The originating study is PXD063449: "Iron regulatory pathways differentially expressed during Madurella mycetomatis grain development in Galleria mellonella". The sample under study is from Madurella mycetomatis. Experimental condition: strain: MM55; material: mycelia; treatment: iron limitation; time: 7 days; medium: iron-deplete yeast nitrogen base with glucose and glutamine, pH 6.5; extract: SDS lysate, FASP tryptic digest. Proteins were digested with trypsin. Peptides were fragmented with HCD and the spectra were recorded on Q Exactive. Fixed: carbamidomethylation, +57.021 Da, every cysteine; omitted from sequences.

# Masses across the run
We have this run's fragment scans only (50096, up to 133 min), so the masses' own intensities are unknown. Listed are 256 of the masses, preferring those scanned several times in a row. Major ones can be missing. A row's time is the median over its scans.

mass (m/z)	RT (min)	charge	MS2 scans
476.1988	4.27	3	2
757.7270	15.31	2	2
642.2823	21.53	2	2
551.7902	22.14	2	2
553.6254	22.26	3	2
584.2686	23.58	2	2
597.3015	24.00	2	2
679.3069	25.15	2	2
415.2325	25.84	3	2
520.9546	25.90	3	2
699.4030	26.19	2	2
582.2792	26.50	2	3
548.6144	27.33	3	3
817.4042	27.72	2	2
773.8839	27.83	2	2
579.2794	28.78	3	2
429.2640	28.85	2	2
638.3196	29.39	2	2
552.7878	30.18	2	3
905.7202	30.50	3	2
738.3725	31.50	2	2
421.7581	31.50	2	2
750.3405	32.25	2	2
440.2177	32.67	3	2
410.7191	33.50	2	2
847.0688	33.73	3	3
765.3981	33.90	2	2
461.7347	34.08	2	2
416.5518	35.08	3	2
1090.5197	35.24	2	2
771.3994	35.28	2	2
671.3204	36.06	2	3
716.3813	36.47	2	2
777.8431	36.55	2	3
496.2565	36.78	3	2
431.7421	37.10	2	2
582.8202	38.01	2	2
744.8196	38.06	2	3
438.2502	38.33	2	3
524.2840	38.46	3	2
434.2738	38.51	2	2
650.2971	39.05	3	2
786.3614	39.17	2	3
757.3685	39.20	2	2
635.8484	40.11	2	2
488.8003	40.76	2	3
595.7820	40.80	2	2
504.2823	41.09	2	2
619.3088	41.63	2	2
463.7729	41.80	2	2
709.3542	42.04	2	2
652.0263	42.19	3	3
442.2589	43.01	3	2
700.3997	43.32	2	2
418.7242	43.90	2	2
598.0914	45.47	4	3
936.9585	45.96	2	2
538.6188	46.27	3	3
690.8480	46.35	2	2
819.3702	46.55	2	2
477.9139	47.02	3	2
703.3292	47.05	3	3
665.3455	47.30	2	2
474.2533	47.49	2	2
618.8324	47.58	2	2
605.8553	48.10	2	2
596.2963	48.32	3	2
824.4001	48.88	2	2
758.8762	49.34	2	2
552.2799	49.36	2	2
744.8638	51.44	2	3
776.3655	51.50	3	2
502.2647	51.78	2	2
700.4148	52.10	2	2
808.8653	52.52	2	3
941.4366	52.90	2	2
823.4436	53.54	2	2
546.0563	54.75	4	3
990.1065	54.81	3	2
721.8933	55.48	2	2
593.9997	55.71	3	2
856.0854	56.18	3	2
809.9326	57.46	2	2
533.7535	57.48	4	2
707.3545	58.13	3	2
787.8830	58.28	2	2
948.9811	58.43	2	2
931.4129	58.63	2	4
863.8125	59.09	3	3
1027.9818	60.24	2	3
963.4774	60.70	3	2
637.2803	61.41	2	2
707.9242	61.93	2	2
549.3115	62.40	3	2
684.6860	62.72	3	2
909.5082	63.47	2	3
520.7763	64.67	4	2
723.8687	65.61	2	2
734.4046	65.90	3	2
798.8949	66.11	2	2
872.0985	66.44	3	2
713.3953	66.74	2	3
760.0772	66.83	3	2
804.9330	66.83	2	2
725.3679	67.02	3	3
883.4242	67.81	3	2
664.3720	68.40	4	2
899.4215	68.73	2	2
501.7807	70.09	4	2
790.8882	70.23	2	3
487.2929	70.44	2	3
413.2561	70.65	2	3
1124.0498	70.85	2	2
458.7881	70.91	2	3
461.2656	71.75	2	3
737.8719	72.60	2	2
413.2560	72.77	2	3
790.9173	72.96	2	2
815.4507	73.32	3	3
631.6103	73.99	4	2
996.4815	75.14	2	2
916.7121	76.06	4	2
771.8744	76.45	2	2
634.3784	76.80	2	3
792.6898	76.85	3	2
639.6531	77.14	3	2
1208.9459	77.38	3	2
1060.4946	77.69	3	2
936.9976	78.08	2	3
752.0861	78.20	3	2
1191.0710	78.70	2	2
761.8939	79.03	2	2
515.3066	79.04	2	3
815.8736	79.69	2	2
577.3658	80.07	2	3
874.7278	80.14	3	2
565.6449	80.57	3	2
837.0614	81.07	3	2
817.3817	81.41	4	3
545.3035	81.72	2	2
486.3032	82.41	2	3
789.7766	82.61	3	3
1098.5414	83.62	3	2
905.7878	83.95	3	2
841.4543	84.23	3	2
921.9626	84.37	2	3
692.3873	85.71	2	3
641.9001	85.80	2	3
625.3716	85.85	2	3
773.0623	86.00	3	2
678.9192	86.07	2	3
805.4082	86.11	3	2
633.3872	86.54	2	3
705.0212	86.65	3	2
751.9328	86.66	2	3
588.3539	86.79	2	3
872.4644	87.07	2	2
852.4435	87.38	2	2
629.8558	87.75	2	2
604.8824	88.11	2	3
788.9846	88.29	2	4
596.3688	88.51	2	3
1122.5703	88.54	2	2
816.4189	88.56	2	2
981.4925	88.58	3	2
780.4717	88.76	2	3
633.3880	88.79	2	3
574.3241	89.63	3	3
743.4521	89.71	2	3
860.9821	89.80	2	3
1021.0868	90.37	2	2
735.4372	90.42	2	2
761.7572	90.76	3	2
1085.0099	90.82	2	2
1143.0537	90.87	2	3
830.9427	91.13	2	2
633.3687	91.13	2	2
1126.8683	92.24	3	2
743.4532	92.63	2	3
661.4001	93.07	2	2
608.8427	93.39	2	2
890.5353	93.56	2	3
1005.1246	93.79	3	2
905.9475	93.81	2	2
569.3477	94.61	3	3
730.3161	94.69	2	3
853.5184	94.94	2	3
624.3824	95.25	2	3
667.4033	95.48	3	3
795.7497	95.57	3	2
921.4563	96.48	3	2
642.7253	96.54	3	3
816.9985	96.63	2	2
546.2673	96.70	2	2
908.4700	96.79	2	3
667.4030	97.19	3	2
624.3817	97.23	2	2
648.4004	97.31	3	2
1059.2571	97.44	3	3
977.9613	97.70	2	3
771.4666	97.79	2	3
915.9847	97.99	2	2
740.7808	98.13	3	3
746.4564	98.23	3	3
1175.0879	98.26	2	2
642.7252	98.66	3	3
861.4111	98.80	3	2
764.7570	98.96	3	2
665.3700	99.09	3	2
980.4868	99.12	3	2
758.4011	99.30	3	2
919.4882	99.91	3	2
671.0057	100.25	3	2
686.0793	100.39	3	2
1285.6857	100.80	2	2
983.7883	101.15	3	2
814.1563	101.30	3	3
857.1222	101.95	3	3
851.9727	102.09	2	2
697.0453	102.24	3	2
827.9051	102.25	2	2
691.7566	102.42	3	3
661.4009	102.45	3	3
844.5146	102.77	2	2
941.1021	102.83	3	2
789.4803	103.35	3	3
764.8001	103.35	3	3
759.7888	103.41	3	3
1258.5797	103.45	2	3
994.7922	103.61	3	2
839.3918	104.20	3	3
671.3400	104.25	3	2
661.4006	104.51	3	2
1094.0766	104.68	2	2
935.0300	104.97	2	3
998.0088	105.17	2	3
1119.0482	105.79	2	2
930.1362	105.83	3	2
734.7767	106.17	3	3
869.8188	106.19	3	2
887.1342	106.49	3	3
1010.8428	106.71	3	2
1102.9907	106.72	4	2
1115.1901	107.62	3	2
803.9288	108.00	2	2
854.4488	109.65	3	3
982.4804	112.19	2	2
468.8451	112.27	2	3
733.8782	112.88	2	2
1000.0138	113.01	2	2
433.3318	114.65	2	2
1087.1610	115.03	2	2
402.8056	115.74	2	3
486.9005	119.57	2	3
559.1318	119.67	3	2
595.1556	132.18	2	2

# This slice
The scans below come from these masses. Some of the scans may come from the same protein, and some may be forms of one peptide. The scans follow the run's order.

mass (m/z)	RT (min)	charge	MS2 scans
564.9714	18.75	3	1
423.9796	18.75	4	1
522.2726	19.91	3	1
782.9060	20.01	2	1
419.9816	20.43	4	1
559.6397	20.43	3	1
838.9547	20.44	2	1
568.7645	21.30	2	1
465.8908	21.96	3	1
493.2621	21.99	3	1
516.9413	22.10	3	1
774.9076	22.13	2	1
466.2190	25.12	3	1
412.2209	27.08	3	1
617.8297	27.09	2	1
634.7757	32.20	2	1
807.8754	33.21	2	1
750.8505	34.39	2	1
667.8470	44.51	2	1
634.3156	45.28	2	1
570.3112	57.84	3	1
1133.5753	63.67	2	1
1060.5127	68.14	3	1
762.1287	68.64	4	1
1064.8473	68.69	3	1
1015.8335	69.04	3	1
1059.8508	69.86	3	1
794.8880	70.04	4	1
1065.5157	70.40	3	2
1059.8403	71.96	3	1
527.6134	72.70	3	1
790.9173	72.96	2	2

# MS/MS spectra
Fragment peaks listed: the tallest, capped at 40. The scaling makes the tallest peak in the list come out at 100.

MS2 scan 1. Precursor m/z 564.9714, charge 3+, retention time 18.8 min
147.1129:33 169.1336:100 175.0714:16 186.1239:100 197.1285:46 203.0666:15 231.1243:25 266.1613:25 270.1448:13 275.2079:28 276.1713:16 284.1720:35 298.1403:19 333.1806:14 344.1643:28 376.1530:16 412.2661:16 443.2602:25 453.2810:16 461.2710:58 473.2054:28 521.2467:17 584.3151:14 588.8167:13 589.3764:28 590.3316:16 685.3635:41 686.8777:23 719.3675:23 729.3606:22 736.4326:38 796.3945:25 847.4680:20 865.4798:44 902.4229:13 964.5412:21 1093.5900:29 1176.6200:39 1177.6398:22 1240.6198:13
Candidates, best first: {"AGKPVM(+15.99)EVEFKGEKK": "99%"}
Protein: Heat shock 70 kDa protein (MMYC01_202034, A0A175WDC7)
Identified fragments: 461.2710 [y4]; 865.4798 [y7]; 1176.6200 [y10-CH4SO]; 736.4326 [y6]; 147.1129 [y1]; 1093.5900 [y9]; 473.2054 [internal PVM(+15.99)E]; 344.1643 [internal PVM(+15.99)]; 275.2079 [y2]; 443.2602 [y4-H2O]; 729.3606 [b7]; 964.5412 [y8]; 847.4680 [y7-H2O]; 376.1530 [internal VM(+15.99)E]; 453.2810 [b5]; 1240.6198 [y10]

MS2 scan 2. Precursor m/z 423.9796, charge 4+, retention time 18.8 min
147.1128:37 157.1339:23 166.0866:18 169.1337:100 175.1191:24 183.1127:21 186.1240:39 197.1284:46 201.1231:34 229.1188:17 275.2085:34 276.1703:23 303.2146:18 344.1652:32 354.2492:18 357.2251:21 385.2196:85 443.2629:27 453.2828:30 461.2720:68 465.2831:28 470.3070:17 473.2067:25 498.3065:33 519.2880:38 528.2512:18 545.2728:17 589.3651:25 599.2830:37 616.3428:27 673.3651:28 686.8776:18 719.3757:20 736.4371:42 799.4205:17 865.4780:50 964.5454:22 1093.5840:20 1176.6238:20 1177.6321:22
The same neutral mass as scan 1, at another charge and at about the same time. The peaks in common include that scan's b5, y1, y2, y4, y6, y7, y8 and y9.
Candidates, best first: {"AGKPVM(+15.99)EVEFKGEKK": "99%"}
Protein: Heat shock 70 kDa protein (MMYC01_202034, A0A175WDC7)
Identified fragments: 461.2720 [y4]; 865.4780 [y7]; 197.1284 [y5+++]; 736.4371 [y6]; 147.1128 [y1]; 275.2085 [y2]; 344.1652 [internal PVM(+15.99)]; 453.2828 [b5]; 443.2629 [y4-H2O]; 473.2067 [internal PVM(+15.99)E]; 589.3651 [y5]; 1177.6321 [y10-CH4SO 13C]; 964.5454 [y8]; 1093.5840 [y9]; 1176.6238 [y10-CH4SO]

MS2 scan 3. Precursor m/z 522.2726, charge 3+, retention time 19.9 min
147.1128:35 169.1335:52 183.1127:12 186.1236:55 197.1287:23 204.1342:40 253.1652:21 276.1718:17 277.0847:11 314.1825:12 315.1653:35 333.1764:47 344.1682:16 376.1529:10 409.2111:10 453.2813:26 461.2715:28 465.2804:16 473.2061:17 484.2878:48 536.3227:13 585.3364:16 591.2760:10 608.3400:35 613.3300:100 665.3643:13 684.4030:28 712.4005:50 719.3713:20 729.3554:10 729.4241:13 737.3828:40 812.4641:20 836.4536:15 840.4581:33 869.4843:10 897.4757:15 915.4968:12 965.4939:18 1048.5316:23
Against scan 2, this peptide measures about 128.09 Da lighter. Recurring here: that scan's b5 and y1. Shifted by that mass: that scan's y4 to 333.1764 (y3 here), y5 to 461.2715 (y4 here), y6 to 608.3400 (y5 here), y7 to 737.3828 (y6 here), y8 to 836.4536 (y7 here).
Candidates, best first: {"AGKPVM(+15.99)EVEFKGEK": "98%"}
Protein: Heat shock 70 kDa protein (MMYC01_202034, A0A175WDC7)
Identified fragments: 333.1764 [y3]; 737.3828 [y6]; 147.1128 [y1]; 608.3400 [y5]; 315.1653 [y3-H2O]; 461.2715 [y4]; 453.2813 [b5]; 1048.5316 [y9-CH4SO]; 719.3713 [y6-H2O]; 965.4939 [y8]; 473.2061 [internal PVM(+15.99)E]; 836.4536 [y7]; 536.3227 [b6-CH4SO]; 665.3643 [b7-CH4SO]; 376.1529 [internal VM(+15.99)E]; 729.3554 [b7]

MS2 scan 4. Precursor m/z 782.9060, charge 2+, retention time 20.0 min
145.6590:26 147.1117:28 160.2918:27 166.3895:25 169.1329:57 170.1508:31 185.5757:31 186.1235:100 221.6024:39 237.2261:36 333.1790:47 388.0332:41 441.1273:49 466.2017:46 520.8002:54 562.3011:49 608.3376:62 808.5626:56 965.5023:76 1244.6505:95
The same neutral mass as scan 3, at another charge and at about the same time. The peaks in common include scan 3's y1, y3, y5 and y8.
Candidates, best first: {"AGKPVM(+15.99)EVEFKGEK": "90%"}
Protein: Heat shock 70 kDa protein (MMYC01_202034, A0A175WDC7)
Identified fragments: 1244.6505 [y11-CH4SO]; 965.5023 [y8]; 608.3376 [y5]; 333.1790 [y3]; 147.1117 [y1]

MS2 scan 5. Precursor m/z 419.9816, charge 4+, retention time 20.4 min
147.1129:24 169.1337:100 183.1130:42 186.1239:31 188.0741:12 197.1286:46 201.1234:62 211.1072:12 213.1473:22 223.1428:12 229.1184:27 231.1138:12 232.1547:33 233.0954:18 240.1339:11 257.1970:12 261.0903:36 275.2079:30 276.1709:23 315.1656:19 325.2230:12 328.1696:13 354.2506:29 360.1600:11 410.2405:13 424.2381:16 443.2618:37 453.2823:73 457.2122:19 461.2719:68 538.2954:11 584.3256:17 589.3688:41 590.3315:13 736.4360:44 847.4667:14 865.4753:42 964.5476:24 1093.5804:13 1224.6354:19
Relative to scan 2, this peptide measures about 15.99 Da lighter. The peaks in common include scan 2's y2, y4, y5, y5+++, y6, y7, y8 and y9.
Candidates, best first: {"AGKPVMEVEFKGEKK": "99%"}
Protein: Heat shock 70 kDa protein (MMYC01_202034, A0A175WDC7)
Identified fragments: 453.2823 [b5]; 461.2719 [y4]; 201.1234 [internal EV-CO]; 197.1286 [y5+++]; 736.4360 [y6]; 865.4753 [y7]; 589.3688 [y5]; 443.2618 [y4-H2O]; 261.0903 [internal ME]; 186.1239 [internal GK]; 275.2079 [y2]; 229.1184 [internal EV]; 147.1129 [y1]; 964.5476 [y8]; 276.1709 [internal FK]; 1224.6354 [y10]; 457.2122 [internal PVME]; 315.1656 [internal KGE]; 233.0954 [internal ME-CO]; 584.3256 [b6]; 424.2381 [y7-H2O++]; 847.4667 [y7-H2O]; 328.1696 [internal PVM]; 1093.5804 [y9]; 325.2230 [internal KPV]; 211.1072 [internal EV-H2O]; 257.1970 [y2-H2O]; 360.1600 [internal VME]; 240.1339 [b3-NH3]; 538.2954 [y9-H2O++]

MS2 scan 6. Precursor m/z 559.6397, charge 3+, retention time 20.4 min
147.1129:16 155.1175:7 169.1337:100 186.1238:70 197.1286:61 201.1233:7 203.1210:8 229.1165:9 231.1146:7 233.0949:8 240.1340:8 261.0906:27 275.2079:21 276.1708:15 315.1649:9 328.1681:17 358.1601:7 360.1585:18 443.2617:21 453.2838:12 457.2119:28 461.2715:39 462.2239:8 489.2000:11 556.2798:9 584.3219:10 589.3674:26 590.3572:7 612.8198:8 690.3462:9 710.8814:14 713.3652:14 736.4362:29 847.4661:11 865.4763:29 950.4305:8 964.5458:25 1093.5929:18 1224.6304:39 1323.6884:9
The same neutral mass as scan 5, at another charge and at about the same time. Recurring here: scan 5's y2, y4, y5, y6, y7, y8, y9 and y10.
Candidates, best first: {"AGKPVMEVEFKGEKK": "99%"}
Protein: Heat shock 70 kDa protein (MMYC01_202034, A0A175WDC7)
Identified fragments: 169.1337 [internal PV-CO]; 186.1238 [internal GK]; 197.1286 [internal PV]; 461.2715 [y4]; 1224.6304 [y10]; 736.4362 [y6]; 865.4763 [y7]; 457.2119 [internal PVME]; 261.0906 [internal ME]; 589.3674 [y5]; 964.5458 [y8]; 275.2079 [y2]; 443.2617 [y4-H2O]; 360.1585 [internal VME]; 1093.5929 [y9]; 328.1681 [internal PVM]; 147.1129 [y1]; 276.1708 [internal FK]; 713.3652 [b7]; 710.8814 [y12++]; 453.2838 [b5]; 847.4661 [y7-H2O]; 489.2000 [internal MEVE]; 584.3219 [b6]; 556.2798 [internal PVMEV]; 229.1165 [internal EV]; 1323.6884 [y11]; 315.1649 [internal KGE]; 240.1340 [b3-NH3]; 203.1210 [internal VM-CO]; 612.8198 [y10++]; 233.0949 [internal ME-CO]; 358.1601 [internal EVE]; 231.1146 [internal VM]; 201.1233 [internal EV-CO]

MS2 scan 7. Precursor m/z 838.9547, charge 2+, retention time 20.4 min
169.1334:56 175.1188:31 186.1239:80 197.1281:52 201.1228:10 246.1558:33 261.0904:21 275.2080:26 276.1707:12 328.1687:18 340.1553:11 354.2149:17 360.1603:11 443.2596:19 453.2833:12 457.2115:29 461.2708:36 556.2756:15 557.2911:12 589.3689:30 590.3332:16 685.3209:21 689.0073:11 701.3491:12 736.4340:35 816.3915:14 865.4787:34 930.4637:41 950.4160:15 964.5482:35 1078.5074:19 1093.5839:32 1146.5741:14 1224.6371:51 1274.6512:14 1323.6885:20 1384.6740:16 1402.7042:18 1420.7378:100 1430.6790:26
Same neutral mass as scan 6, in a different charge state and at about the same time. Recurring here: scan 6's y4, y5, y6, y7, y8, y9, y10 and y11.
Candidates, best first: {"AGKPVMEVEFKGEKK": "99%"}
Protein: Heat shock 70 kDa protein (MMYC01_202034, A0A175WDC7)
Identified fragments: 1420.7378 [y12]; 186.1239 [internal GK]; 169.1334 [internal PV-CO]; 197.1281 [internal PV]; 1224.6371 [y10]; 461.2708 [y4]; 736.4340 [y6]; 964.5482 [y8]; 865.4787 [y7]; 1093.5839 [y9]; 589.3689 [y5]; 457.2115 [internal PVME]; 275.2080 [y2]; 261.0904 [internal ME]; 685.3209 [internal PVMEVE]; 1323.6885 [y11]; 443.2596 [y4-H2O]; 328.1687 [internal PVM]; 1402.7042 [b13]; 354.2149 [b4]; 1384.6740 [b13-H2O]; 453.2833 [b5]; 276.1707 [internal FK]; 360.1603 [internal VME]

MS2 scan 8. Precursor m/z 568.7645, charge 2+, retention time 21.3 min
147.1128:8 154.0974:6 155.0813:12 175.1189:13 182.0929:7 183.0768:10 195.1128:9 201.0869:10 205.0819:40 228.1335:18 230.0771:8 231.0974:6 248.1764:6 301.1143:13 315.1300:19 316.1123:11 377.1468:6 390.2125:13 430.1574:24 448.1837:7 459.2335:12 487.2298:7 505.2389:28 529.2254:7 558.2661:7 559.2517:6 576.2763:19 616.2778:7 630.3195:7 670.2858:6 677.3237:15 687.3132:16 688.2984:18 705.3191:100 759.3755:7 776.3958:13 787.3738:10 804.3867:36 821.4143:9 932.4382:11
Candidates, best first: {"KFNDAEVQAD": "99%"}
Protein: Heat shock 70 kDa protein (MMYC01_202034, A0A175WDC7)
Identified fragments: 705.3191 [b6]; 205.0819 [y2]; 804.3867 [b7]; 505.2389 [b4]; 430.1574 [internal NDAE]; 576.2763 [b5]; 315.1300 [y3-H2O]; 228.1335 [internal VQ]; 688.2984 [b6-NH3]; 687.3132 [b6-H2O]; 677.3237 [a6]; 776.3958 [a7]; 301.1143 [internal NDA]; 390.2125 [b3]; 932.4382 [b8]; 316.1123 [y3-NH3]; 183.0768 [internal AE-H2O]; 201.0869 [internal AE]; 230.0771 [internal ND]; 558.2661 [b5-H2O]; 448.1837 [internal FNDA]; 487.2298 [b4-H2O]; 377.1468 [internal FND]; 559.2517 [b5-NH3]; 248.1764 [a2]

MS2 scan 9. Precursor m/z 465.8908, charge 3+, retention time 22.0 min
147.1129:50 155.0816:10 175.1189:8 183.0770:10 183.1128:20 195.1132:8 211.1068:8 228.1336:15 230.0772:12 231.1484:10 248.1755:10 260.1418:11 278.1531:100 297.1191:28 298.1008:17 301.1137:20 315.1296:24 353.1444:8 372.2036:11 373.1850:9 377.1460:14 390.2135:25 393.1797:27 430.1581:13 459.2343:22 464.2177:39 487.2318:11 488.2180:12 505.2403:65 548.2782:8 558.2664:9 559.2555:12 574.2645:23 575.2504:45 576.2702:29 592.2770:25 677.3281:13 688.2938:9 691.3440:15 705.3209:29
Compared with scan 8, this peptide measures about 259.14 Da heavier. Recurring here: scan 8's b3, b4 and b6. Moved by the same mass: that scan's y2 to 464.2177 (y4 here).
Candidates, best first: {"KFNDAEVQADMK": "99%"}
Protein: Heat shock 70 kDa protein (MMYC01_202034, A0A175WDC7)
Identified fragments: 278.1531 [y2]; 505.2403 [b4]; 147.1129 [y1]; 575.2504 [y5-NH3]; 464.2177 [y4]; 705.3209 [b6]; 393.1797 [y3]; 592.2770 [y5]; 390.2135 [b3]; 315.1296 [internal QAD]; 574.2645 [y5-H2O]; 301.1137 [internal NDA]; 691.3440 [y6]; 228.1336 [internal VQ]; 377.1460 [internal FND]; 430.1581 [internal NDAE]; 677.3281 [a6]; 559.2555 [b5-NH3]; 230.0772 [internal ND]; 488.2180 [b4-NH3]; 260.1418 [y2-H2O]; 372.2036 [b3-H2O]; 487.2318 [b4-H2O]; 248.1755 [a2]; 688.2938 [b6-NH3]; 373.1850 [b3-NH3]; 558.2664 [b5-H2O]

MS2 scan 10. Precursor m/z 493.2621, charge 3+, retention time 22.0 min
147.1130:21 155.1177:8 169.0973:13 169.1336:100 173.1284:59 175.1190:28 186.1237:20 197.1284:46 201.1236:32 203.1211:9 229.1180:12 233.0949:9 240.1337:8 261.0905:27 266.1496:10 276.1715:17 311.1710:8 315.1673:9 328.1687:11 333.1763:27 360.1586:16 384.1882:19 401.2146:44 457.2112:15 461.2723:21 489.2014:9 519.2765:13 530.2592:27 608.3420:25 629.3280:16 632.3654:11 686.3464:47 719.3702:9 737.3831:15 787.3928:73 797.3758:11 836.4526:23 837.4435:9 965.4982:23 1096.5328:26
Against scan 3, the neutral mass is about 87.03 Da lighter. Recurring here: that scan's y1, y3, y4, y5, y6, y7 and y8.
Candidates, best first: {"GKPVMEVEFKGEK": "99%"}
Protein: Heat shock 70 kDa protein (MMYC01_202034, A0A175WDC7)
Identified fragments: 333.1763 [y3]; 1096.5328 [y9]; 608.3420 [y5]; 836.4526 [y7]; 965.4982 [y8]; 147.1130 [y1]; 461.2723 [y4]; 186.1237 [b2]; 360.1586 [internal VME]; 737.3831 [y6]; 457.2112 [internal PVME]; 169.0973 [b2-NH3]; 328.1687 [internal PVM]; 266.1496 [b3-NH3]; 719.3702 [y6-H2O]; 315.1673 [y3-H2O]; 489.2014 [internal MEVE]

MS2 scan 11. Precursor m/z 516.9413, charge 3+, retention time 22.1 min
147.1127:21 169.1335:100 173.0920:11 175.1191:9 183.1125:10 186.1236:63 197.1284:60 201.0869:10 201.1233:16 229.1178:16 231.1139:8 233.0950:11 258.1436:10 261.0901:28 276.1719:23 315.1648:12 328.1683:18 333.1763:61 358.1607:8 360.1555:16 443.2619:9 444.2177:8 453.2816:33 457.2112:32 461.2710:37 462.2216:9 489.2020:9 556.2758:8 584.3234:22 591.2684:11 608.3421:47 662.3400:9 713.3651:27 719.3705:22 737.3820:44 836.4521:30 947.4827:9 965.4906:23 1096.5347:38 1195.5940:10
Against scan 3, the neutral mass is about 15.99 Da lighter. The peaks in common include that scan's b5, y1, y3, y4, y5, y6, y7 and y8. Shifted by that mass: scan 3's b7 to 713.3651.
Candidates, best first: {"AGKPVMEVEFKGEK": "99%"}
Protein: Heat shock 70 kDa protein (MMYC01_202034, A0A175WDC7)
Identified fragments: 169.1335 [internal PV-CO]; 186.1236 [internal GK]; 333.1763 [y3]; 197.1284 [internal PV]; 608.3421 [y5]; 737.3820 [y6]; 1096.5347 [y9]; 461.2710 [y4]; 453.2816 [b5]; 457.2112 [internal PVME]; 836.4521 [y7]; 261.0901 [internal ME]; 713.3651 [b7]; 276.1719 [internal FK]; 965.4906 [y8]; 584.3234 [b6]; 719.3705 [y6-H2O]; 147.1127 [y1]; 328.1683 [internal PVM]; 201.1233 [internal EV-CO]; 229.1178 [internal EV]; 360.1555 [internal VME]; 315.1648 [y3-H2O]; 233.0950 [internal ME-CO]; 258.1436 [y2-H2O]; 1195.5940 [y10]; 947.4827 [y8-H2O]; 443.2619 [y4-H2O]; 489.2020 [internal MEVE]; 358.1607 [internal EVE]; 556.2758 [internal PVMEV]; 231.1139 [internal VM]

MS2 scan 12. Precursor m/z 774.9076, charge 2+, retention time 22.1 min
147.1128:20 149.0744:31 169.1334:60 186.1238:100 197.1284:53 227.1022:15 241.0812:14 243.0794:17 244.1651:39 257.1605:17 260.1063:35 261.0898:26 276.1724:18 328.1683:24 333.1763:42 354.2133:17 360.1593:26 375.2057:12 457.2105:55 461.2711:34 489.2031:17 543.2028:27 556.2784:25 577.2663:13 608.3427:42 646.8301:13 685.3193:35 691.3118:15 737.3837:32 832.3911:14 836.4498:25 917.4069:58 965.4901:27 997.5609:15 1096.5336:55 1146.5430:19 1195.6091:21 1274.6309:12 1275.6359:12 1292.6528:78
The same neutral mass as scan 11, at another charge and at about the same time. The peaks in common include that scan's y3, y4, y5, y6, y7, y8, y9 and y10.
Candidates, best first: {"AGKPVMEVEFKGEK": "99%"}
Protein: Heat shock 70 kDa protein (MMYC01_202034, A0A175WDC7)
Identified fragments: 1292.6528 [y11]; 1096.5336 [y9]; 457.2105 [internal PVME]; 333.1763 [y3]; 608.3427 [y5]; 685.3193 [internal PVMEVE]; 461.2711 [y4]; 737.3837 [y6]; 965.4901 [y8]; 360.1593 [internal VME]; 836.4498 [y7]; 556.2784 [internal PVMEV]; 328.1683 [internal PVM]; 1195.6091 [y10]; 147.1128 [y1]; 257.1605 [b3]; 489.2031 [internal MEVE]; 354.2133 [b4]; 646.8301 [y11++]; 1275.6359 [y11-NH3]

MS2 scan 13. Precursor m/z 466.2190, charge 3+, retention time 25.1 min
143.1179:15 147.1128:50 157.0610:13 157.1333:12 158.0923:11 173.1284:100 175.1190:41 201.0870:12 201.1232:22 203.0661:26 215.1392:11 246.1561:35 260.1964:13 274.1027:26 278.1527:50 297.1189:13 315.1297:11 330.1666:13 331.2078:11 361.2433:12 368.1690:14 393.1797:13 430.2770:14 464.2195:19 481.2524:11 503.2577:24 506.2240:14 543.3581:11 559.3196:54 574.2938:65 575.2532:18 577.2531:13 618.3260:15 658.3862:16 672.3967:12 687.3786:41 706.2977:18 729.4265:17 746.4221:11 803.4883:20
Against scan 9, this peptide measures about 0.98 Da heavier. Recurring here: scan 9's y1, y2, y3 and y4. Shifted by that mass: scan 9's b4 to 506.2240, b6 to 706.2977.
Candidates, best first: {"KFN(+0.98)DAEVQADMK": "95%"}
Protein: Heat shock 70 kDa protein (MMYC01_202034, A0A175WDC7)
Identified fragments: 147.1128 [y1]; 278.1527 [y2]; 464.2195 [y4]; 575.2532 [y5-NH3]; 706.2977 [b6]; 506.2240 [b4]; 393.1797 [y3]; 315.1297 [internal QAD]

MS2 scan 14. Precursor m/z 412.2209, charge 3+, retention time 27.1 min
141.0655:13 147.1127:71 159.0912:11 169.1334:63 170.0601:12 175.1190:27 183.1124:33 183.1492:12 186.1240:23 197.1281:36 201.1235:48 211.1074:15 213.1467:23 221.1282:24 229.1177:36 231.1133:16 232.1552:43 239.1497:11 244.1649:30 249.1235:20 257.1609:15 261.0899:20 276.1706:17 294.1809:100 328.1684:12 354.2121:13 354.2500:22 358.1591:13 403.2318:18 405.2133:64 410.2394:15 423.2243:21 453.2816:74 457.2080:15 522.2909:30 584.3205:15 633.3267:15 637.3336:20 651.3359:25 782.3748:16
Compared with scan 12, this peptide measures about 314.16 Da lighter. Recurring here: scan 12's b3, b4 and y1. Moved by the same mass: scan 12's y5 to 294.1809 (y2 here), y6 to 423.2243 (y3 here), y7 to 522.2909 (y4 here), y8 to 651.3359 (y5 here), y9 to 782.3748 (y6 here).
Candidates, best first: {"AGKPVMEVEFK": "99%"}
Protein: Heat shock 70 kDa protein (MMYC01_202034, A0A175WDC7)
Identified fragments: 294.1809 [y2]; 453.2816 [b5]; 147.1127 [y1]; 405.2133 [y3-H2O]; 169.1334 [internal PV-CO]; 201.1235 [internal EV-CO]; 197.1281 [internal PV]; 229.1177 [internal EV]; 522.2909 [y4]; 651.3359 [y5]; 186.1240 [internal GK]; 423.2243 [y3]; 261.0899 [internal ME]; 276.1706 [y2-H2O]; 782.3748 [y6]; 211.1074 [internal EV-H2O]; 457.2080 [internal PVME]; 584.3205 [b6]; 633.3267 [y5-H2O]; 257.1609 [b3]; 354.2121 [b4]; 358.1591 [internal EVE]; 328.1684 [internal PVM]; 239.1497 [b3-H2O]

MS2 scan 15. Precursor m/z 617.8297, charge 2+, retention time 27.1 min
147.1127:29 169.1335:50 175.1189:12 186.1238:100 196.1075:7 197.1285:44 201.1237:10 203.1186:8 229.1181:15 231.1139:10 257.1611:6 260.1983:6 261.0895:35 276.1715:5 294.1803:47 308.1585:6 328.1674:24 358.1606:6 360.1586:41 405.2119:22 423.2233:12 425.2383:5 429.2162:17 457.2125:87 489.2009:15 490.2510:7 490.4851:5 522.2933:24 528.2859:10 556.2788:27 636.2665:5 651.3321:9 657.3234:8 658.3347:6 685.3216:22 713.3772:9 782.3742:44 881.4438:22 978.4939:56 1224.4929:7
The same neutral mass as scan 14, at another charge and at about the same time. The peaks in common include that scan's b3, y1, y2, y3, y4, y5 and y6.
Candidates, best first: {"AGKPVMEVEFK": "99%"}
Protein: Heat shock 70 kDa protein (MMYC01_202034, A0A175WDC7)
Identified fragments: 457.2125 [internal PVME]; 978.4939 [y8]; 294.1803 [y2]; 782.3742 [y6]; 360.1586 [internal VME]; 147.1127 [y1]; 556.2788 [internal PVMEV]; 522.2933 [y4]; 328.1674 [internal PVM]; 405.2119 [y3-H2O]; 881.4438 [y7]; 685.3216 [internal PVMEVE]; 489.2009 [internal MEVE]; 423.2233 [y3]; 651.3321 [y5]; 358.1606 [internal EVE]; 257.1611 [b3]; 276.1715 [y2-H2O]

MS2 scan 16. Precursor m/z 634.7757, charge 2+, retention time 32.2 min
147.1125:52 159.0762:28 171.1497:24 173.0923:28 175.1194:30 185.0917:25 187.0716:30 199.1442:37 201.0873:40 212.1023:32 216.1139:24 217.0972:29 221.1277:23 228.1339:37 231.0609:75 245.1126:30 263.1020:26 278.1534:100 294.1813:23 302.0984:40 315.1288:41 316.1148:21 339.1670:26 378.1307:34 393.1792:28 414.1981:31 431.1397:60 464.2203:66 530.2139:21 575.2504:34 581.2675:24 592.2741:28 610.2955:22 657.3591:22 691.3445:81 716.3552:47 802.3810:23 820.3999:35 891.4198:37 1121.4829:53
Against scan 13, the neutral mass is about 128.10 Da lighter. Shared peaks include scan 13's y1, y2, y3 and y4. Shifted by that mass: that scan's b4 to 378.1307 (b3 here).
Candidates, best first: {"FN(+0.98)DAEVQADMK": "99%"}
Protein: Heat shock 70 kDa protein (MMYC01_202034, A0A175WDC7)
Identified fragments: 278.1534 [y2]; 691.3445 [y6]; 231.0609 [internal N(+0.98)D]; 464.2203 [y4]; 431.1397 [internal N(+0.98)DAE]; 1121.4829 [y10]; 147.1125 [y1]; 315.1288 [internal QAD]; 302.0984 [internal N(+0.98)DA]; 201.0873 [internal AE]; 228.1339 [internal VQ]; 891.4198 [y8]; 820.3999 [y7]; 378.1307 [b3]; 575.2504 [y5-NH3]; 414.1981 [internal VQAD]; 187.0716 [internal DA]; 159.0762 [internal DA-CO]; 592.2741 [y5]; 173.0923 [internal AE-CO]; 393.1792 [y3]; 263.1020 [b2]; 802.3810 [y7-H2O]; 316.1148 [internal DAE]

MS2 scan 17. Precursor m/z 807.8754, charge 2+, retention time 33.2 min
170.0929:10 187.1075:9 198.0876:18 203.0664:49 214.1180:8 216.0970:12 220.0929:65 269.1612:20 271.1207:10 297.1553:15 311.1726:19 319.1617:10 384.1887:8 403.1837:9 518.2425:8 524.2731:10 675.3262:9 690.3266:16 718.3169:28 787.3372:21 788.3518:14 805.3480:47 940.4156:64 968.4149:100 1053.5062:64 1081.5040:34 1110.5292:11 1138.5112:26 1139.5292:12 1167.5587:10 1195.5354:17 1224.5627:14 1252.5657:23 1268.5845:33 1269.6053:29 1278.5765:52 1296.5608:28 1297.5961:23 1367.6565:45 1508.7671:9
Candidates, best first: {"MRETAESYLGGTVSN": "99%"}
Protein: Heat shock 70 kDa protein (MMYC01_202034, A0A175WDC7)
Identified fragments: 968.4149 [b8]; 220.0929 [y2]; 940.4156 [a8]; 1053.5062 [a9]; 1278.5765 [b12-H2O]; 203.0664 [y2-NH3]; 805.3480 [b7]; 1081.5040 [b9]; 718.3169 [b6]; 1138.5112 [b10]; 787.3372 [b7-H2O]; 198.0876 [internal GGT-H2O]; 1195.5354 [b11]; 690.3266 [a6]; 216.0970 [internal GGT]; 1110.5292 [a10]; 319.1617 [y3]; 271.1207 [b2-NH3]; 403.1837 [b7++]; 187.1075 [internal VS]; 518.2425 [b4]

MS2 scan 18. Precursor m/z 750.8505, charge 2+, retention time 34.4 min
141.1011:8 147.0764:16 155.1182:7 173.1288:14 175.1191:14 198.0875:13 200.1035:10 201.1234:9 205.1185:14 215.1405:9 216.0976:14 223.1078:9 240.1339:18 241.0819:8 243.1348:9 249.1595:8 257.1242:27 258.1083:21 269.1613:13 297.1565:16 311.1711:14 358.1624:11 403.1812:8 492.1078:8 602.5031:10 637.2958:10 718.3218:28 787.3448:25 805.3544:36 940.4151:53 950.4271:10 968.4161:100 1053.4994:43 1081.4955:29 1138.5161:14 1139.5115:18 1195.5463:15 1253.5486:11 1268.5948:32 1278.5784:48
Against scan 17, the neutral mass is about 114.05 Da lighter. Shared peaks include scan 17's b6, b7, b7++, b8, b9, b10 and b11. Shifted by that mass: that scan's y3 to 205.1185 (y2 here).
Candidates, best first: {"MRETAESYLGGTVS": "99%"}
Protein: Heat shock 70 kDa protein (MMYC01_202034, A0A175WDC7)
Identified fragments: 968.4161 [b8]; 1278.5784 [b12-H2O]; 1053.4994 [a9]; 805.3544 [b7]; 1081.4955 [b9]; 718.3218 [b6]; 787.3448 [b7-H2O]; 1139.5115 [b10 13C]; 1195.5463 [b11]; 205.1185 [y2]; 1138.5161 [b10]; 216.0976 [internal GGT]; 173.1288 [internal TV-CO]; 198.0875 [internal GGT-H2O]; 201.1234 [internal TV]; 403.1812 [b7++]

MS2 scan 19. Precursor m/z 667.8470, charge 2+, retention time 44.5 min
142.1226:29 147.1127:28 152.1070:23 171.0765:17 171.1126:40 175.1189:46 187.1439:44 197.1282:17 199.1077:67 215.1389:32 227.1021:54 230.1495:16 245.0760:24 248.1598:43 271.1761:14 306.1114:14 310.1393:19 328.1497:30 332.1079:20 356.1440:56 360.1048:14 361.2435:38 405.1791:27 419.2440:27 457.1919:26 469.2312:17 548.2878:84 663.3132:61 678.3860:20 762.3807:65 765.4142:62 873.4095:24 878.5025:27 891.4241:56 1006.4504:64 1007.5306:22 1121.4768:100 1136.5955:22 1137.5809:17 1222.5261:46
Candidates, best first: {"TPEEISSMVLTK": "99%"}
Protein: Heat shock 70 kDa protein (MMYC01_202034, A0A175WDC7)
Identified fragments: 199.1077 [b2]; 765.4142 [y7]; 356.1440 [internal PEE]; 248.1598 [y2]; 171.1126 [a2]; 361.2435 [y3]; 328.1497 [b3]; 147.1127 [y1]; 878.5025 [y8]; 405.1791 [internal SSMV]; 457.1919 [b4]; 1136.5955 [y10]; 678.3860 [y6]; 310.1393 [b3-H2O]; 469.2312 [internal PEEI]; 230.1495 [y2-H2O]; 306.1114 [internal SSM]

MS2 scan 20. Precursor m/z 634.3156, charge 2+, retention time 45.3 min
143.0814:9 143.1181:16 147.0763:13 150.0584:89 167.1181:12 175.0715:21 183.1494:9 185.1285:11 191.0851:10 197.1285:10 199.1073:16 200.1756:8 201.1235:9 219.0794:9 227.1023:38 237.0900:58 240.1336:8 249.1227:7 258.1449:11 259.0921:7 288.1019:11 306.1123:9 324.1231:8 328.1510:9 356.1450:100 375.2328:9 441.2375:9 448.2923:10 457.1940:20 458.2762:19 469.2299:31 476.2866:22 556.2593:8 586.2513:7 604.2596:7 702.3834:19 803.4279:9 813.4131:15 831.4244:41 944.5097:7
Candidates, best first: {"KVFTPEEISSM": "99%"}
Protein: Heat shock 70 kDa protein (MMYC01_202034, A0A175WDC7)
Identified fragments: 356.1450 [internal PEE]; 150.0584 [y1]; 237.0900 [y2]; 831.4244 [b7]; 227.1023 [internal PE]; 469.2299 [internal PEEI]; 476.2866 [b4]; 175.0715 [internal SS]; 457.1940 [internal TPEE]; 458.2762 [b4-H2O]; 702.3834 [b6]; 199.1073 [internal TP]; 813.4131 [b7-H2O]; 147.0763 [internal SS-CO]; 448.2923 [a4]; 306.1123 [y3-H2O]; 803.4279 [a7]; 201.1235 [internal IS]; 328.1510 [internal TPE]; 219.0794 [y2-H2O]; 556.2593 [internal PEEIS]; 200.1756 [a2]; 324.1231 [y3]; 944.5097 [b8]; 249.1227 [internal FT]; 259.0921 [internal EE]

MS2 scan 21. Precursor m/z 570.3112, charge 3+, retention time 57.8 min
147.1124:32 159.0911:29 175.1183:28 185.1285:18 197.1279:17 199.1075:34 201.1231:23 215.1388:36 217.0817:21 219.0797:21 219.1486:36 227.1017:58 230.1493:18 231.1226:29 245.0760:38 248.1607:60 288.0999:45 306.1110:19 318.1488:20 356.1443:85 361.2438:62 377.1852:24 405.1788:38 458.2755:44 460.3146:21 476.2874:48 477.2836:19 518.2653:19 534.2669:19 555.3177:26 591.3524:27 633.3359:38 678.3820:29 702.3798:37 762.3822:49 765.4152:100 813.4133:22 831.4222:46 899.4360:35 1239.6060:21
Against scan 19, the neutral mass is about 374.23 Da heavier. The peaks in common include that scan's y1, y2, y3, y6 and y7. Shifted by that mass: scan 19's b3 to 702.3798 (b6 here), b4 to 831.4222 (b7 here).
Candidates, best first: {"KVFTPEEISSMVLTK": "99%"}
Protein: Heat shock 70 kDa protein (MMYC01_202034, A0A175WDC7)
Identified fragments: 765.4152 [y7]; 356.1443 [internal PEE]; 361.2438 [y3]; 248.1607 [y2]; 476.2874 [b4]; 831.4222 [b7]; 288.0999 [internal SSM-H2O]; 458.2755 [b4-H2O]; 405.1788 [internal SSMV]; 702.3798 [b6]; 147.1124 [y1]; 678.3820 [y6]; 591.3524 [y5]; 813.4133 [b7-H2O]; 460.3146 [y4]; 318.1488 [internal SMV]; 306.1110 [internal SSM]; 230.1493 [y2-H2O]

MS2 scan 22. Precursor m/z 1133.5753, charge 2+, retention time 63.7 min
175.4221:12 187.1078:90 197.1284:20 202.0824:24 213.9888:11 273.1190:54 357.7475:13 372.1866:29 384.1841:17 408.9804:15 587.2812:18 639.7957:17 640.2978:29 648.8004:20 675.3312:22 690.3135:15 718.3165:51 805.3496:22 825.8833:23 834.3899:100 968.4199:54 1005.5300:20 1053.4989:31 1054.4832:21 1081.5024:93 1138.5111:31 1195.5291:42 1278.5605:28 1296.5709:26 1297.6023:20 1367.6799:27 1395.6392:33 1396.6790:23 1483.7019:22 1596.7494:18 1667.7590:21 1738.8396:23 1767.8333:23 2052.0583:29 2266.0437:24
Against scan 17, the neutral mass is about 651.40 Da heavier. Shared peaks include that scan's b6, b7, b8, b9, b10 and b11.
Candidates, best first: {"MRETAESYLGGTVSNAVITVPA": "99%"}
Protein: Heat shock 70 kDa protein (MMYC01_202034, A0A175WDC7)
Identified fragments: 834.3899 [b16++]; 1081.5024 [b9]; 187.1078 [y2]; 968.4199 [b8]; 273.1190 [internal SNA]; 718.3165 [b6]; 1195.5291 [b11]; 1395.6392 [b13]; 1138.5111 [b10]; 1053.4989 [a9]; 372.1866 [internal VSNA]; 1278.5605 [b12-H2O]; 1296.5709 [b12]; 202.0824 [internal SN]; 825.8833 [b16-NH3++]; 805.3496 [b7]; 1667.7590 [b16]; 197.1284 [internal VP]; 648.8004 [b12++]; 1596.7494 [b15]; 639.7957 [b12-H2O++]

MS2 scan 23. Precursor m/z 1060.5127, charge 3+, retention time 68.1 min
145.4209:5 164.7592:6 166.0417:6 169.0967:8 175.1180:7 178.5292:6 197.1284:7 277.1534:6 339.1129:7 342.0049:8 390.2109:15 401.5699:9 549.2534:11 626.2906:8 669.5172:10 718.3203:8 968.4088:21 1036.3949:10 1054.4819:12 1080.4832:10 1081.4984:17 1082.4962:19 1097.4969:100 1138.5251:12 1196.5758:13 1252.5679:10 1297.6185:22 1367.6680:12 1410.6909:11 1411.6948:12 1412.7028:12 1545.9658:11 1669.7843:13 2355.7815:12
Candidates, best first: {"MRETAESYLGGTVSN(+0.98)AVITVPAYFNDSQR at M+2": "85%", "MRETAESYLGGTVSNAVITVPAYFNDSQR at M+3": "5%"}
Deamidation and a 13C precursor both add about 1 Da.
Protein: Heat shock 70 kDa protein (MMYC01_202034, A0A175WDC7)
Identified fragments for the first candidate: 1097.4969 [y9]; 1297.6185 [y11]; 968.4088 [b8]; 1082.4962 [b9 13C]; 1081.4984 [b9]; 390.2109 [y3]; 1196.5758 [y10]; 1412.7028 [y12 13C2]; 1138.5251 [b10]; 1411.6948 [y12 13C]; 1410.6909 [y12]; 549.2534 [y9++]; 1080.4832 [y9-NH3]; 169.0967 [internal PA]; 718.3203 [b6]; 197.1284 [internal VP]; 175.1180 [y1]; 277.1534 [internal YL]

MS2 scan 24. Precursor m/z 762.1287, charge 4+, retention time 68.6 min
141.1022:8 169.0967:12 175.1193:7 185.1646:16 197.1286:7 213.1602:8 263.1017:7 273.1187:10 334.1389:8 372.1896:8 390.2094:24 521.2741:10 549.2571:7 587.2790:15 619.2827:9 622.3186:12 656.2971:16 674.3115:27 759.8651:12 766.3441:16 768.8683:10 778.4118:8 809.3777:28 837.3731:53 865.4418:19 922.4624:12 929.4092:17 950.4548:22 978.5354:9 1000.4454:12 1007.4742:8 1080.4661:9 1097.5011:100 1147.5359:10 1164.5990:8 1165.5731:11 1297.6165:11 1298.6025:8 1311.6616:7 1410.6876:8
Candidates, best first: {"RETAESYLGGTVSNAVITVPAYFNDSQR": "99%"}
Protein: Heat shock 70 kDa protein (MMYC01_202034, A0A175WDC7)
Identified fragments: 1097.5011 [y9]; 837.3731 [b7]; 809.3777 [a7]; 674.3115 [b6]; 390.2094 [y3]; 950.4548 [b8]; 929.4092 [y7]; 185.1646 [internal VI-CO]; 656.2971 [b6-H2O]; 766.3441 [y6]; 587.2790 [b5]; 759.8651 [b15-H2O++]; 1000.4454 [y8]; 169.0967 [internal PA]; 922.4624 [a8]; 1297.6165 [y11]; 768.8683 [b15++]; 273.1187 [internal SNA]; 1147.5359 [b11-H2O]; 1080.4661 [y9-NH3]; 619.2827 [y5]; 1007.4742 [b9]; 141.1022 [internal PA-CO]; 1410.6876 [y12]; 213.1602 [internal VI]; 372.1896 [internal VSNA]; 549.2571 [y9++]; 175.1193 [y1]; 197.1286 [internal VP]

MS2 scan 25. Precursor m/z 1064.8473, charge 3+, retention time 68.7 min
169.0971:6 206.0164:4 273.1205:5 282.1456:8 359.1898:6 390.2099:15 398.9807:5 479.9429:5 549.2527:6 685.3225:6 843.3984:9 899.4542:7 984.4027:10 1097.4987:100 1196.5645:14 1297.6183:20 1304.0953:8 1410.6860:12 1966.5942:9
Relative to scan 24, this peptide measures about 147.03 Da heavier. The peaks in common include scan 24's y3, y11 and y12. Moved by the same mass: scan 24's b7 to 984.4027 (b8 here), b8 to 1097.4987 (b9 here).
Candidates, best first: {"M(+15.99)RETAESYLGGTVSNAVITVPAYFNDSQR": "60%"}
Protein: Heat shock 70 kDa protein (MMYC01_202034, A0A175WDC7), if the peptide is right
Identified fragments: 1097.4987 [b9]; 1297.6183 [y11]; 390.2099 [y3]; 1196.5645 [y10]; 1410.6860 [y12]; 984.4027 [b8]; 169.0971 [internal PA]; 549.2527 [b9++]; 273.1205 [internal SNA]

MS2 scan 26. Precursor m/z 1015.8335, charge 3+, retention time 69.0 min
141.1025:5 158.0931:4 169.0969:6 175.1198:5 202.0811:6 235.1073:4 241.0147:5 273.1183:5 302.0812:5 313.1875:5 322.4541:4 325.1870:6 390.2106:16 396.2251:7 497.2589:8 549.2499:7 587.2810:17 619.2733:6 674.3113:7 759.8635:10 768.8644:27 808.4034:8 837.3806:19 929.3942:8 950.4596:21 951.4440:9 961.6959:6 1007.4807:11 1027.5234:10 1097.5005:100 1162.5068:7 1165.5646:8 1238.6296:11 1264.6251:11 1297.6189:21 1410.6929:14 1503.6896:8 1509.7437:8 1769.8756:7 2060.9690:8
Same neutral mass as scan 24, in a different charge state and at about the same time. Shared peaks include scan 24's y1, y3, y5, y7, y9, y9++, y11 and y12.
Candidates, best first: {"RETAESYLGGTVSNAVITVPAYFNDSQR": "99%"}
Protein: Heat shock 70 kDa protein (MMYC01_202034, A0A175WDC7)
Identified fragments: 1097.5005 [y9]; 768.8644 [b15++]; 950.4596 [b8]; 1297.6189 [y11]; 837.3806 [b7]; 587.2810 [b5]; 390.2106 [y3]; 1410.6929 [y12]; 1007.4807 [b9]; 1264.6251 [b12]; 759.8635 [b15-H2O++]; 1165.5646 [b11]; 1509.7437 [y13]; 929.3942 [y7]; 674.3113 [b6]; 549.2499 [y9++]; 169.0969 [internal PA]; 619.2733 [y5]; 202.0811 [internal SN]; 141.1025 [internal PA-CO]; 175.1198 [y1]; 273.1183 [internal SNA]; 235.1073 [internal AY]; 158.0931 [y1-NH3]

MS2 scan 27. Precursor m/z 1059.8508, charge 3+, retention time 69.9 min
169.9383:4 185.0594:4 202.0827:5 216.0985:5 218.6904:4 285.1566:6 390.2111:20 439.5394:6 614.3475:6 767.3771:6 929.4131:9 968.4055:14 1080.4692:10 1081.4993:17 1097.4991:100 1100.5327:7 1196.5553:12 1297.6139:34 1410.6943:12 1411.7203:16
Candidates, best first: {"MRETAESYLGGTVSNAVITVPAYFNDSQR at M+1": "90%"}
Protein: Heat shock 70 kDa protein (MMYC01_202034, A0A175WDC7)
Identified fragments: 1097.4991 [y9]; 1297.6139 [y11]; 390.2111 [y3]; 1081.4993 [b9]; 968.4055 [b8]; 1410.6943 [y12]; 1196.5553 [y10]; 1080.4692 [y9-NH3]; 929.4131 [y7]; 285.1566 [internal NAV]; 216.0985 [internal SQ]; 202.0827 [internal SN]

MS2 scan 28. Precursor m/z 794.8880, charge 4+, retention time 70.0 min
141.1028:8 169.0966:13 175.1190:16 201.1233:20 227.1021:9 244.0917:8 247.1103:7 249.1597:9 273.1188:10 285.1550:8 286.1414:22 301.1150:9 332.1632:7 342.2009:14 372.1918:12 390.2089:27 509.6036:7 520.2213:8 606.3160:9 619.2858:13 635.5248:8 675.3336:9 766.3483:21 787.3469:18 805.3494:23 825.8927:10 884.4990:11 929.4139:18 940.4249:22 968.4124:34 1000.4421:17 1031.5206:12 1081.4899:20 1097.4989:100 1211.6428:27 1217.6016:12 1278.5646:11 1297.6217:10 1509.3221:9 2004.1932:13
Compared with scan 24, the neutral mass is about 131.04 Da heavier. Recurring here: scan 24's y1, y3, y5, y6, y7, y8, y9 and y11. Shifted by that mass: scan 24's b6 to 805.3494 (b7 here), b7 to 968.4124 (b8 here), b8 to 1081.4899 (b9 here).
Candidates, best first: {"MRETAESYLGGTVSNAVITVPAYFNDSQR": "90%"}
Protein: Heat shock 70 kDa protein (MMYC01_202034, A0A175WDC7)
Identified fragments: 1097.4989 [y9]; 968.4124 [b8]; 390.2089 [y3]; 805.3494 [b7]; 766.3483 [y6]; 1081.4899 [b9]; 201.1233 [internal TV]; 787.3469 [b7-H2O]; 929.4139 [y7]; 1000.4421 [y8]; 175.1190 [y1]; 169.0966 [internal PA]; 619.2858 [y5]; 1031.5206 [b20-H2O++]; 1278.5646 [b12-H2O]; 1297.6217 [y11]; 273.1188 [internal SNA]; 285.1550 [internal NAV]; 141.1028 [internal PA-CO]

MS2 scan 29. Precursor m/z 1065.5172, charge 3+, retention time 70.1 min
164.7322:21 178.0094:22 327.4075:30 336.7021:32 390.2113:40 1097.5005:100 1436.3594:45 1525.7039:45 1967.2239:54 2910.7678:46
Candidates, best first: {"M(+15.99)RETAESYLGGTVSNAVITVPAYFNDSQR at M+2": "60%"}
Protein: Heat shock 70 kDa protein (MMYC01_202034, A0A175WDC7), if the peptide is right
Identified fragments: 1097.5005 [b9]; 390.2113 [y3]

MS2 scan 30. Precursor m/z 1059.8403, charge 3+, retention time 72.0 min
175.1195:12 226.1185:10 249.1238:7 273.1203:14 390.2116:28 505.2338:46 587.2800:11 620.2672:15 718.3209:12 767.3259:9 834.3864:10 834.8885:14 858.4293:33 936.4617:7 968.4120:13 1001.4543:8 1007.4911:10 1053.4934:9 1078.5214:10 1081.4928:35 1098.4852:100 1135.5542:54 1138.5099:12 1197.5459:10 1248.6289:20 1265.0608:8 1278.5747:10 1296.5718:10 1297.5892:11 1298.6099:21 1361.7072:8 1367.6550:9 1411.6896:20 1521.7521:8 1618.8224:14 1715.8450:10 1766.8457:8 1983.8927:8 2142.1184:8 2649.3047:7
Relative to scan 28, this peptide measures about 0.98 Da heavier. Recurring here: that scan's b8, b9, y1 and y3. Shifted by that mass: scan 28's y5 to 620.2672, y6 to 767.3259, y9 to 1098.4852, y11 to 1298.6099.
Candidates, best first: {"MRETAESYLGGTVSNAVITVPAYFN(+0.98)DSQR": "99%"}
Protein: Heat shock 70 kDa protein (MMYC01_202034, A0A175WDC7)
Identified fragments: 1098.4852 [y9]; 505.2338 [y4]; 1081.4928 [b9]; 390.2116 [y3]; 1298.6099 [y11]; 1411.6896 [y12]; 620.2672 [y5]; 834.8885 [b16++ 13C]; 273.1203 [internal SNA]; 968.4120 [b8]; 718.3209 [b6]; 1138.5099 [b10]; 175.1195 [y1]; 1278.5747 [b12-H2O]; 1296.5718 [b12]; 1197.5459 [y10]; 834.3864 [b16++]; 767.3259 [y6]; 1766.8457 [b17]

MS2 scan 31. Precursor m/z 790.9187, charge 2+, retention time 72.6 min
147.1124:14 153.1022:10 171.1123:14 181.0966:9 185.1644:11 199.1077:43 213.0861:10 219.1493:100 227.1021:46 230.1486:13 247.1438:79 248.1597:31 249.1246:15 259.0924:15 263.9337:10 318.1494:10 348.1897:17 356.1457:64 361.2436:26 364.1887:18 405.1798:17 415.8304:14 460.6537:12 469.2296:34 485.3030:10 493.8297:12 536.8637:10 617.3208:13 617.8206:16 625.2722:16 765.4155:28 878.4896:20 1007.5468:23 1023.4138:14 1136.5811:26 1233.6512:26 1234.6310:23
Relative to scan 21, this peptide measures about 128.09 Da lighter. Recurring here: that scan's y1, y2, y3 and y7. Shifted by that mass: scan 21's b4 to 348.1897 (b3 here).
Candidates, best first: {"VFTPEEISSMVLTK": "99%"}
Protein: Heat shock 70 kDa protein (MMYC01_202034, A0A175WDC7)
Identified fragments: 219.1493 [a2]; 247.1438 [b2]; 356.1457 [internal PEE]; 227.1021 [internal PE]; 199.1077 [internal TP]; 469.2296 [internal PEEI]; 248.1597 [y2]; 765.4155 [y7]; 361.2436 [y3]; 1136.5811 [y10]; 1007.5468 [y9]; 878.4896 [y8]; 405.1798 [internal SSMV]; 348.1897 [b3]; 617.8206 [y11++ 13C]; 249.1246 [internal FT]; 259.0924 [internal EE]; 171.1123 [internal TP-CO]; 147.1124 [y1]; 617.3208 [y11++]; 230.1486 [y2-H2O]; 318.1494 [internal SMV]; 181.0966 [internal TP-H2O]

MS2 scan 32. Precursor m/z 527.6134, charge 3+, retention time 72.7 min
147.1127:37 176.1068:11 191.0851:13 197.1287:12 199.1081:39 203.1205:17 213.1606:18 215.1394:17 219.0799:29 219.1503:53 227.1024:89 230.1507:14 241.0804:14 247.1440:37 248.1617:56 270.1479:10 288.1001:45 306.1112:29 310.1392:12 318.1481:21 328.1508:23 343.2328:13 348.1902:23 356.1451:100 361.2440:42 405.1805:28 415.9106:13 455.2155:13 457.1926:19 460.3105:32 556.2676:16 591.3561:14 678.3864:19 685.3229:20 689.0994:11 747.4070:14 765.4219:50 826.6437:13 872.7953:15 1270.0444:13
The same neutral mass as scan 31, at another charge and at about the same time. The peaks in common include that scan's b2, b3, y1, y2, y3 and y7.
Candidates, best first: {"VFTPEEISSMVLTK": "99%"}
Protein: Heat shock 70 kDa protein (MMYC01_202034, A0A175WDC7)
Identified fragments: 356.1451 [internal PEE]; 227.1024 [internal PE]; 248.1617 [y2]; 219.1503 [a2]; 765.4219 [y7]; 288.1001 [internal SSM-H2O]; 361.2440 [y3]; 199.1081 [internal TP]; 247.1440 [b2]; 147.1127 [y1]; 460.3105 [y4]; 306.1112 [internal SSM]; 219.0799 [internal SM]; 405.1805 [internal SSMV]; 348.1902 [b3]; 328.1508 [internal TPE]; 318.1481 [internal SMV]; 685.3229 [b6-H2O]; 457.1926 [internal TPEE]; 678.3864 [y6]; 213.1606 [internal VL]; 215.1394 [internal LT]; 556.2676 [b5-H2O]; 591.3561 [y5]; 747.4070 [y7-H2O]; 230.1507 [y2-H2O]; 343.2328 [y3-H2O]; 191.0851 [internal SM-CO]; 310.1392 [internal TPE-H2O]; 197.1287 [internal LT-H2O]

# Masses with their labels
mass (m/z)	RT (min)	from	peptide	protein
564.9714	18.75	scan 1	AGKPVM(+15.99)EVEFKGEKK	Heat shock 70 kDa protein (A0A175WDC7)
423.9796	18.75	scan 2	AGKPVM(+15.99)EVEFKGEKK	Heat shock 70 kDa protein (A0A175WDC7)
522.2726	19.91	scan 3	AGKPVM(+15.99)EVEFKGEK	Heat shock 70 kDa protein (A0A175WDC7)
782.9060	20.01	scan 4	AGKPVM(+15.99)EVEFKGEK	Heat shock 70 kDa protein (A0A175WDC7)
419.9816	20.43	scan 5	AGKPVMEVEFKGEKK	Heat shock 70 kDa protein (A0A175WDC7)
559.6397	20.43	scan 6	AGKPVMEVEFKGEKK	Heat shock 70 kDa protein (A0A175WDC7)
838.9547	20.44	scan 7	AGKPVMEVEFKGEKK	Heat shock 70 kDa protein (A0A175WDC7)
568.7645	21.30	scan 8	KFNDAEVQAD	Heat shock 70 kDa protein (A0A175WDC7)
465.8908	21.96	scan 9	KFNDAEVQADMK	Heat shock 70 kDa protein (A0A175WDC7)
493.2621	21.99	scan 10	GKPVMEVEFKGEK	Heat shock 70 kDa protein (A0A175WDC7)
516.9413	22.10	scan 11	AGKPVMEVEFKGEK	Heat shock 70 kDa protein (A0A175WDC7)
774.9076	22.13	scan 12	AGKPVMEVEFKGEK	Heat shock 70 kDa protein (A0A175WDC7)
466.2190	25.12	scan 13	KFN(+0.98)DAEVQADMK	Heat shock 70 kDa protein (A0A175WDC7)
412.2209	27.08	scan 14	AGKPVMEVEFK	Heat shock 70 kDa protein (A0A175WDC7)
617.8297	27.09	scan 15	AGKPVMEVEFK	Heat shock 70 kDa protein (A0A175WDC7)
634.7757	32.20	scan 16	FN(+0.98)DAEVQADMK	Heat shock 70 kDa protein (A0A175WDC7)
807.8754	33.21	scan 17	MRETAESYLGGTVSN	Heat shock 70 kDa protein (A0A175WDC7)
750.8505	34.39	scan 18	MRETAESYLGGTVS	Heat shock 70 kDa protein (A0A175WDC7)
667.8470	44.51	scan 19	TPEEISSMVLTK	Heat shock 70 kDa protein (A0A175WDC7)
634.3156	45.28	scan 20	KVFTPEEISSM	Heat shock 70 kDa protein (A0A175WDC7)
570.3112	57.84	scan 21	KVFTPEEISSMVLTK	Heat shock 70 kDa protein (A0A175WDC7)
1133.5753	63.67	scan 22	MRETAESYLGGTVSNAVITVPA	Heat shock 70 kDa protein (A0A175WDC7)
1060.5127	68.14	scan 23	MRETAESYLGGTVSN(+0.98)AVITVPAYFNDSQR at M+2	Heat shock 70 kDa protein (A0A175WDC7)
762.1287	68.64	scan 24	RETAESYLGGTVSNAVITVPAYFNDSQR	Heat shock 70 kDa protein (A0A175WDC7)
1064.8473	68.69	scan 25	M(+15.99)RETAESYLGGTVSNAVITVPAYFNDSQR (uncertain)	Heat shock 70 kDa protein (A0A175WDC7), if the peptide is right
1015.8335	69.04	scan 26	RETAESYLGGTVSNAVITVPAYFNDSQR	Heat shock 70 kDa protein (A0A175WDC7)
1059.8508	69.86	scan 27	MRETAESYLGGTVSNAVITVPAYFNDSQR at M+1	Heat shock 70 kDa protein (A0A175WDC7)
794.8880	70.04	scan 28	MRETAESYLGGTVSNAVITVPAYFNDSQR	Heat shock 70 kDa protein (A0A175WDC7)
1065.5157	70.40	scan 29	M(+15.99)RETAESYLGGTVSNAVITVPAYFNDSQR at M+2 (uncertain)	Heat shock 70 kDa protein (A0A175WDC7), if the peptide is right
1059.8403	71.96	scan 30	MRETAESYLGGTVSNAVITVPAYFN(+0.98)DSQR	Heat shock 70 kDa protein (A0A175WDC7)
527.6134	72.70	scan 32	VFTPEEISSMVLTK	Heat shock 70 kDa protein (A0A175WDC7)
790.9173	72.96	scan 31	VFTPEEISSMVLTK	Heat shock 70 kDa protein (A0A175WDC7)

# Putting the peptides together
- Scans 1, 2, 3, 4, 5, 6, 7, 8, 9, 10, 11, 12, 13, 14, 15, 16, 17, 18, 19, 20, 21, 22, 23, 24, 26, 27, 28, 30, 31 and 32: 16 peptides of Heat shock 70 kDa protein (MMYC01_202034, A0A175WDC7). These scans cover residues 75-86 and 96-153 of its 639 residues. Scans 25 and 29 may belong here too.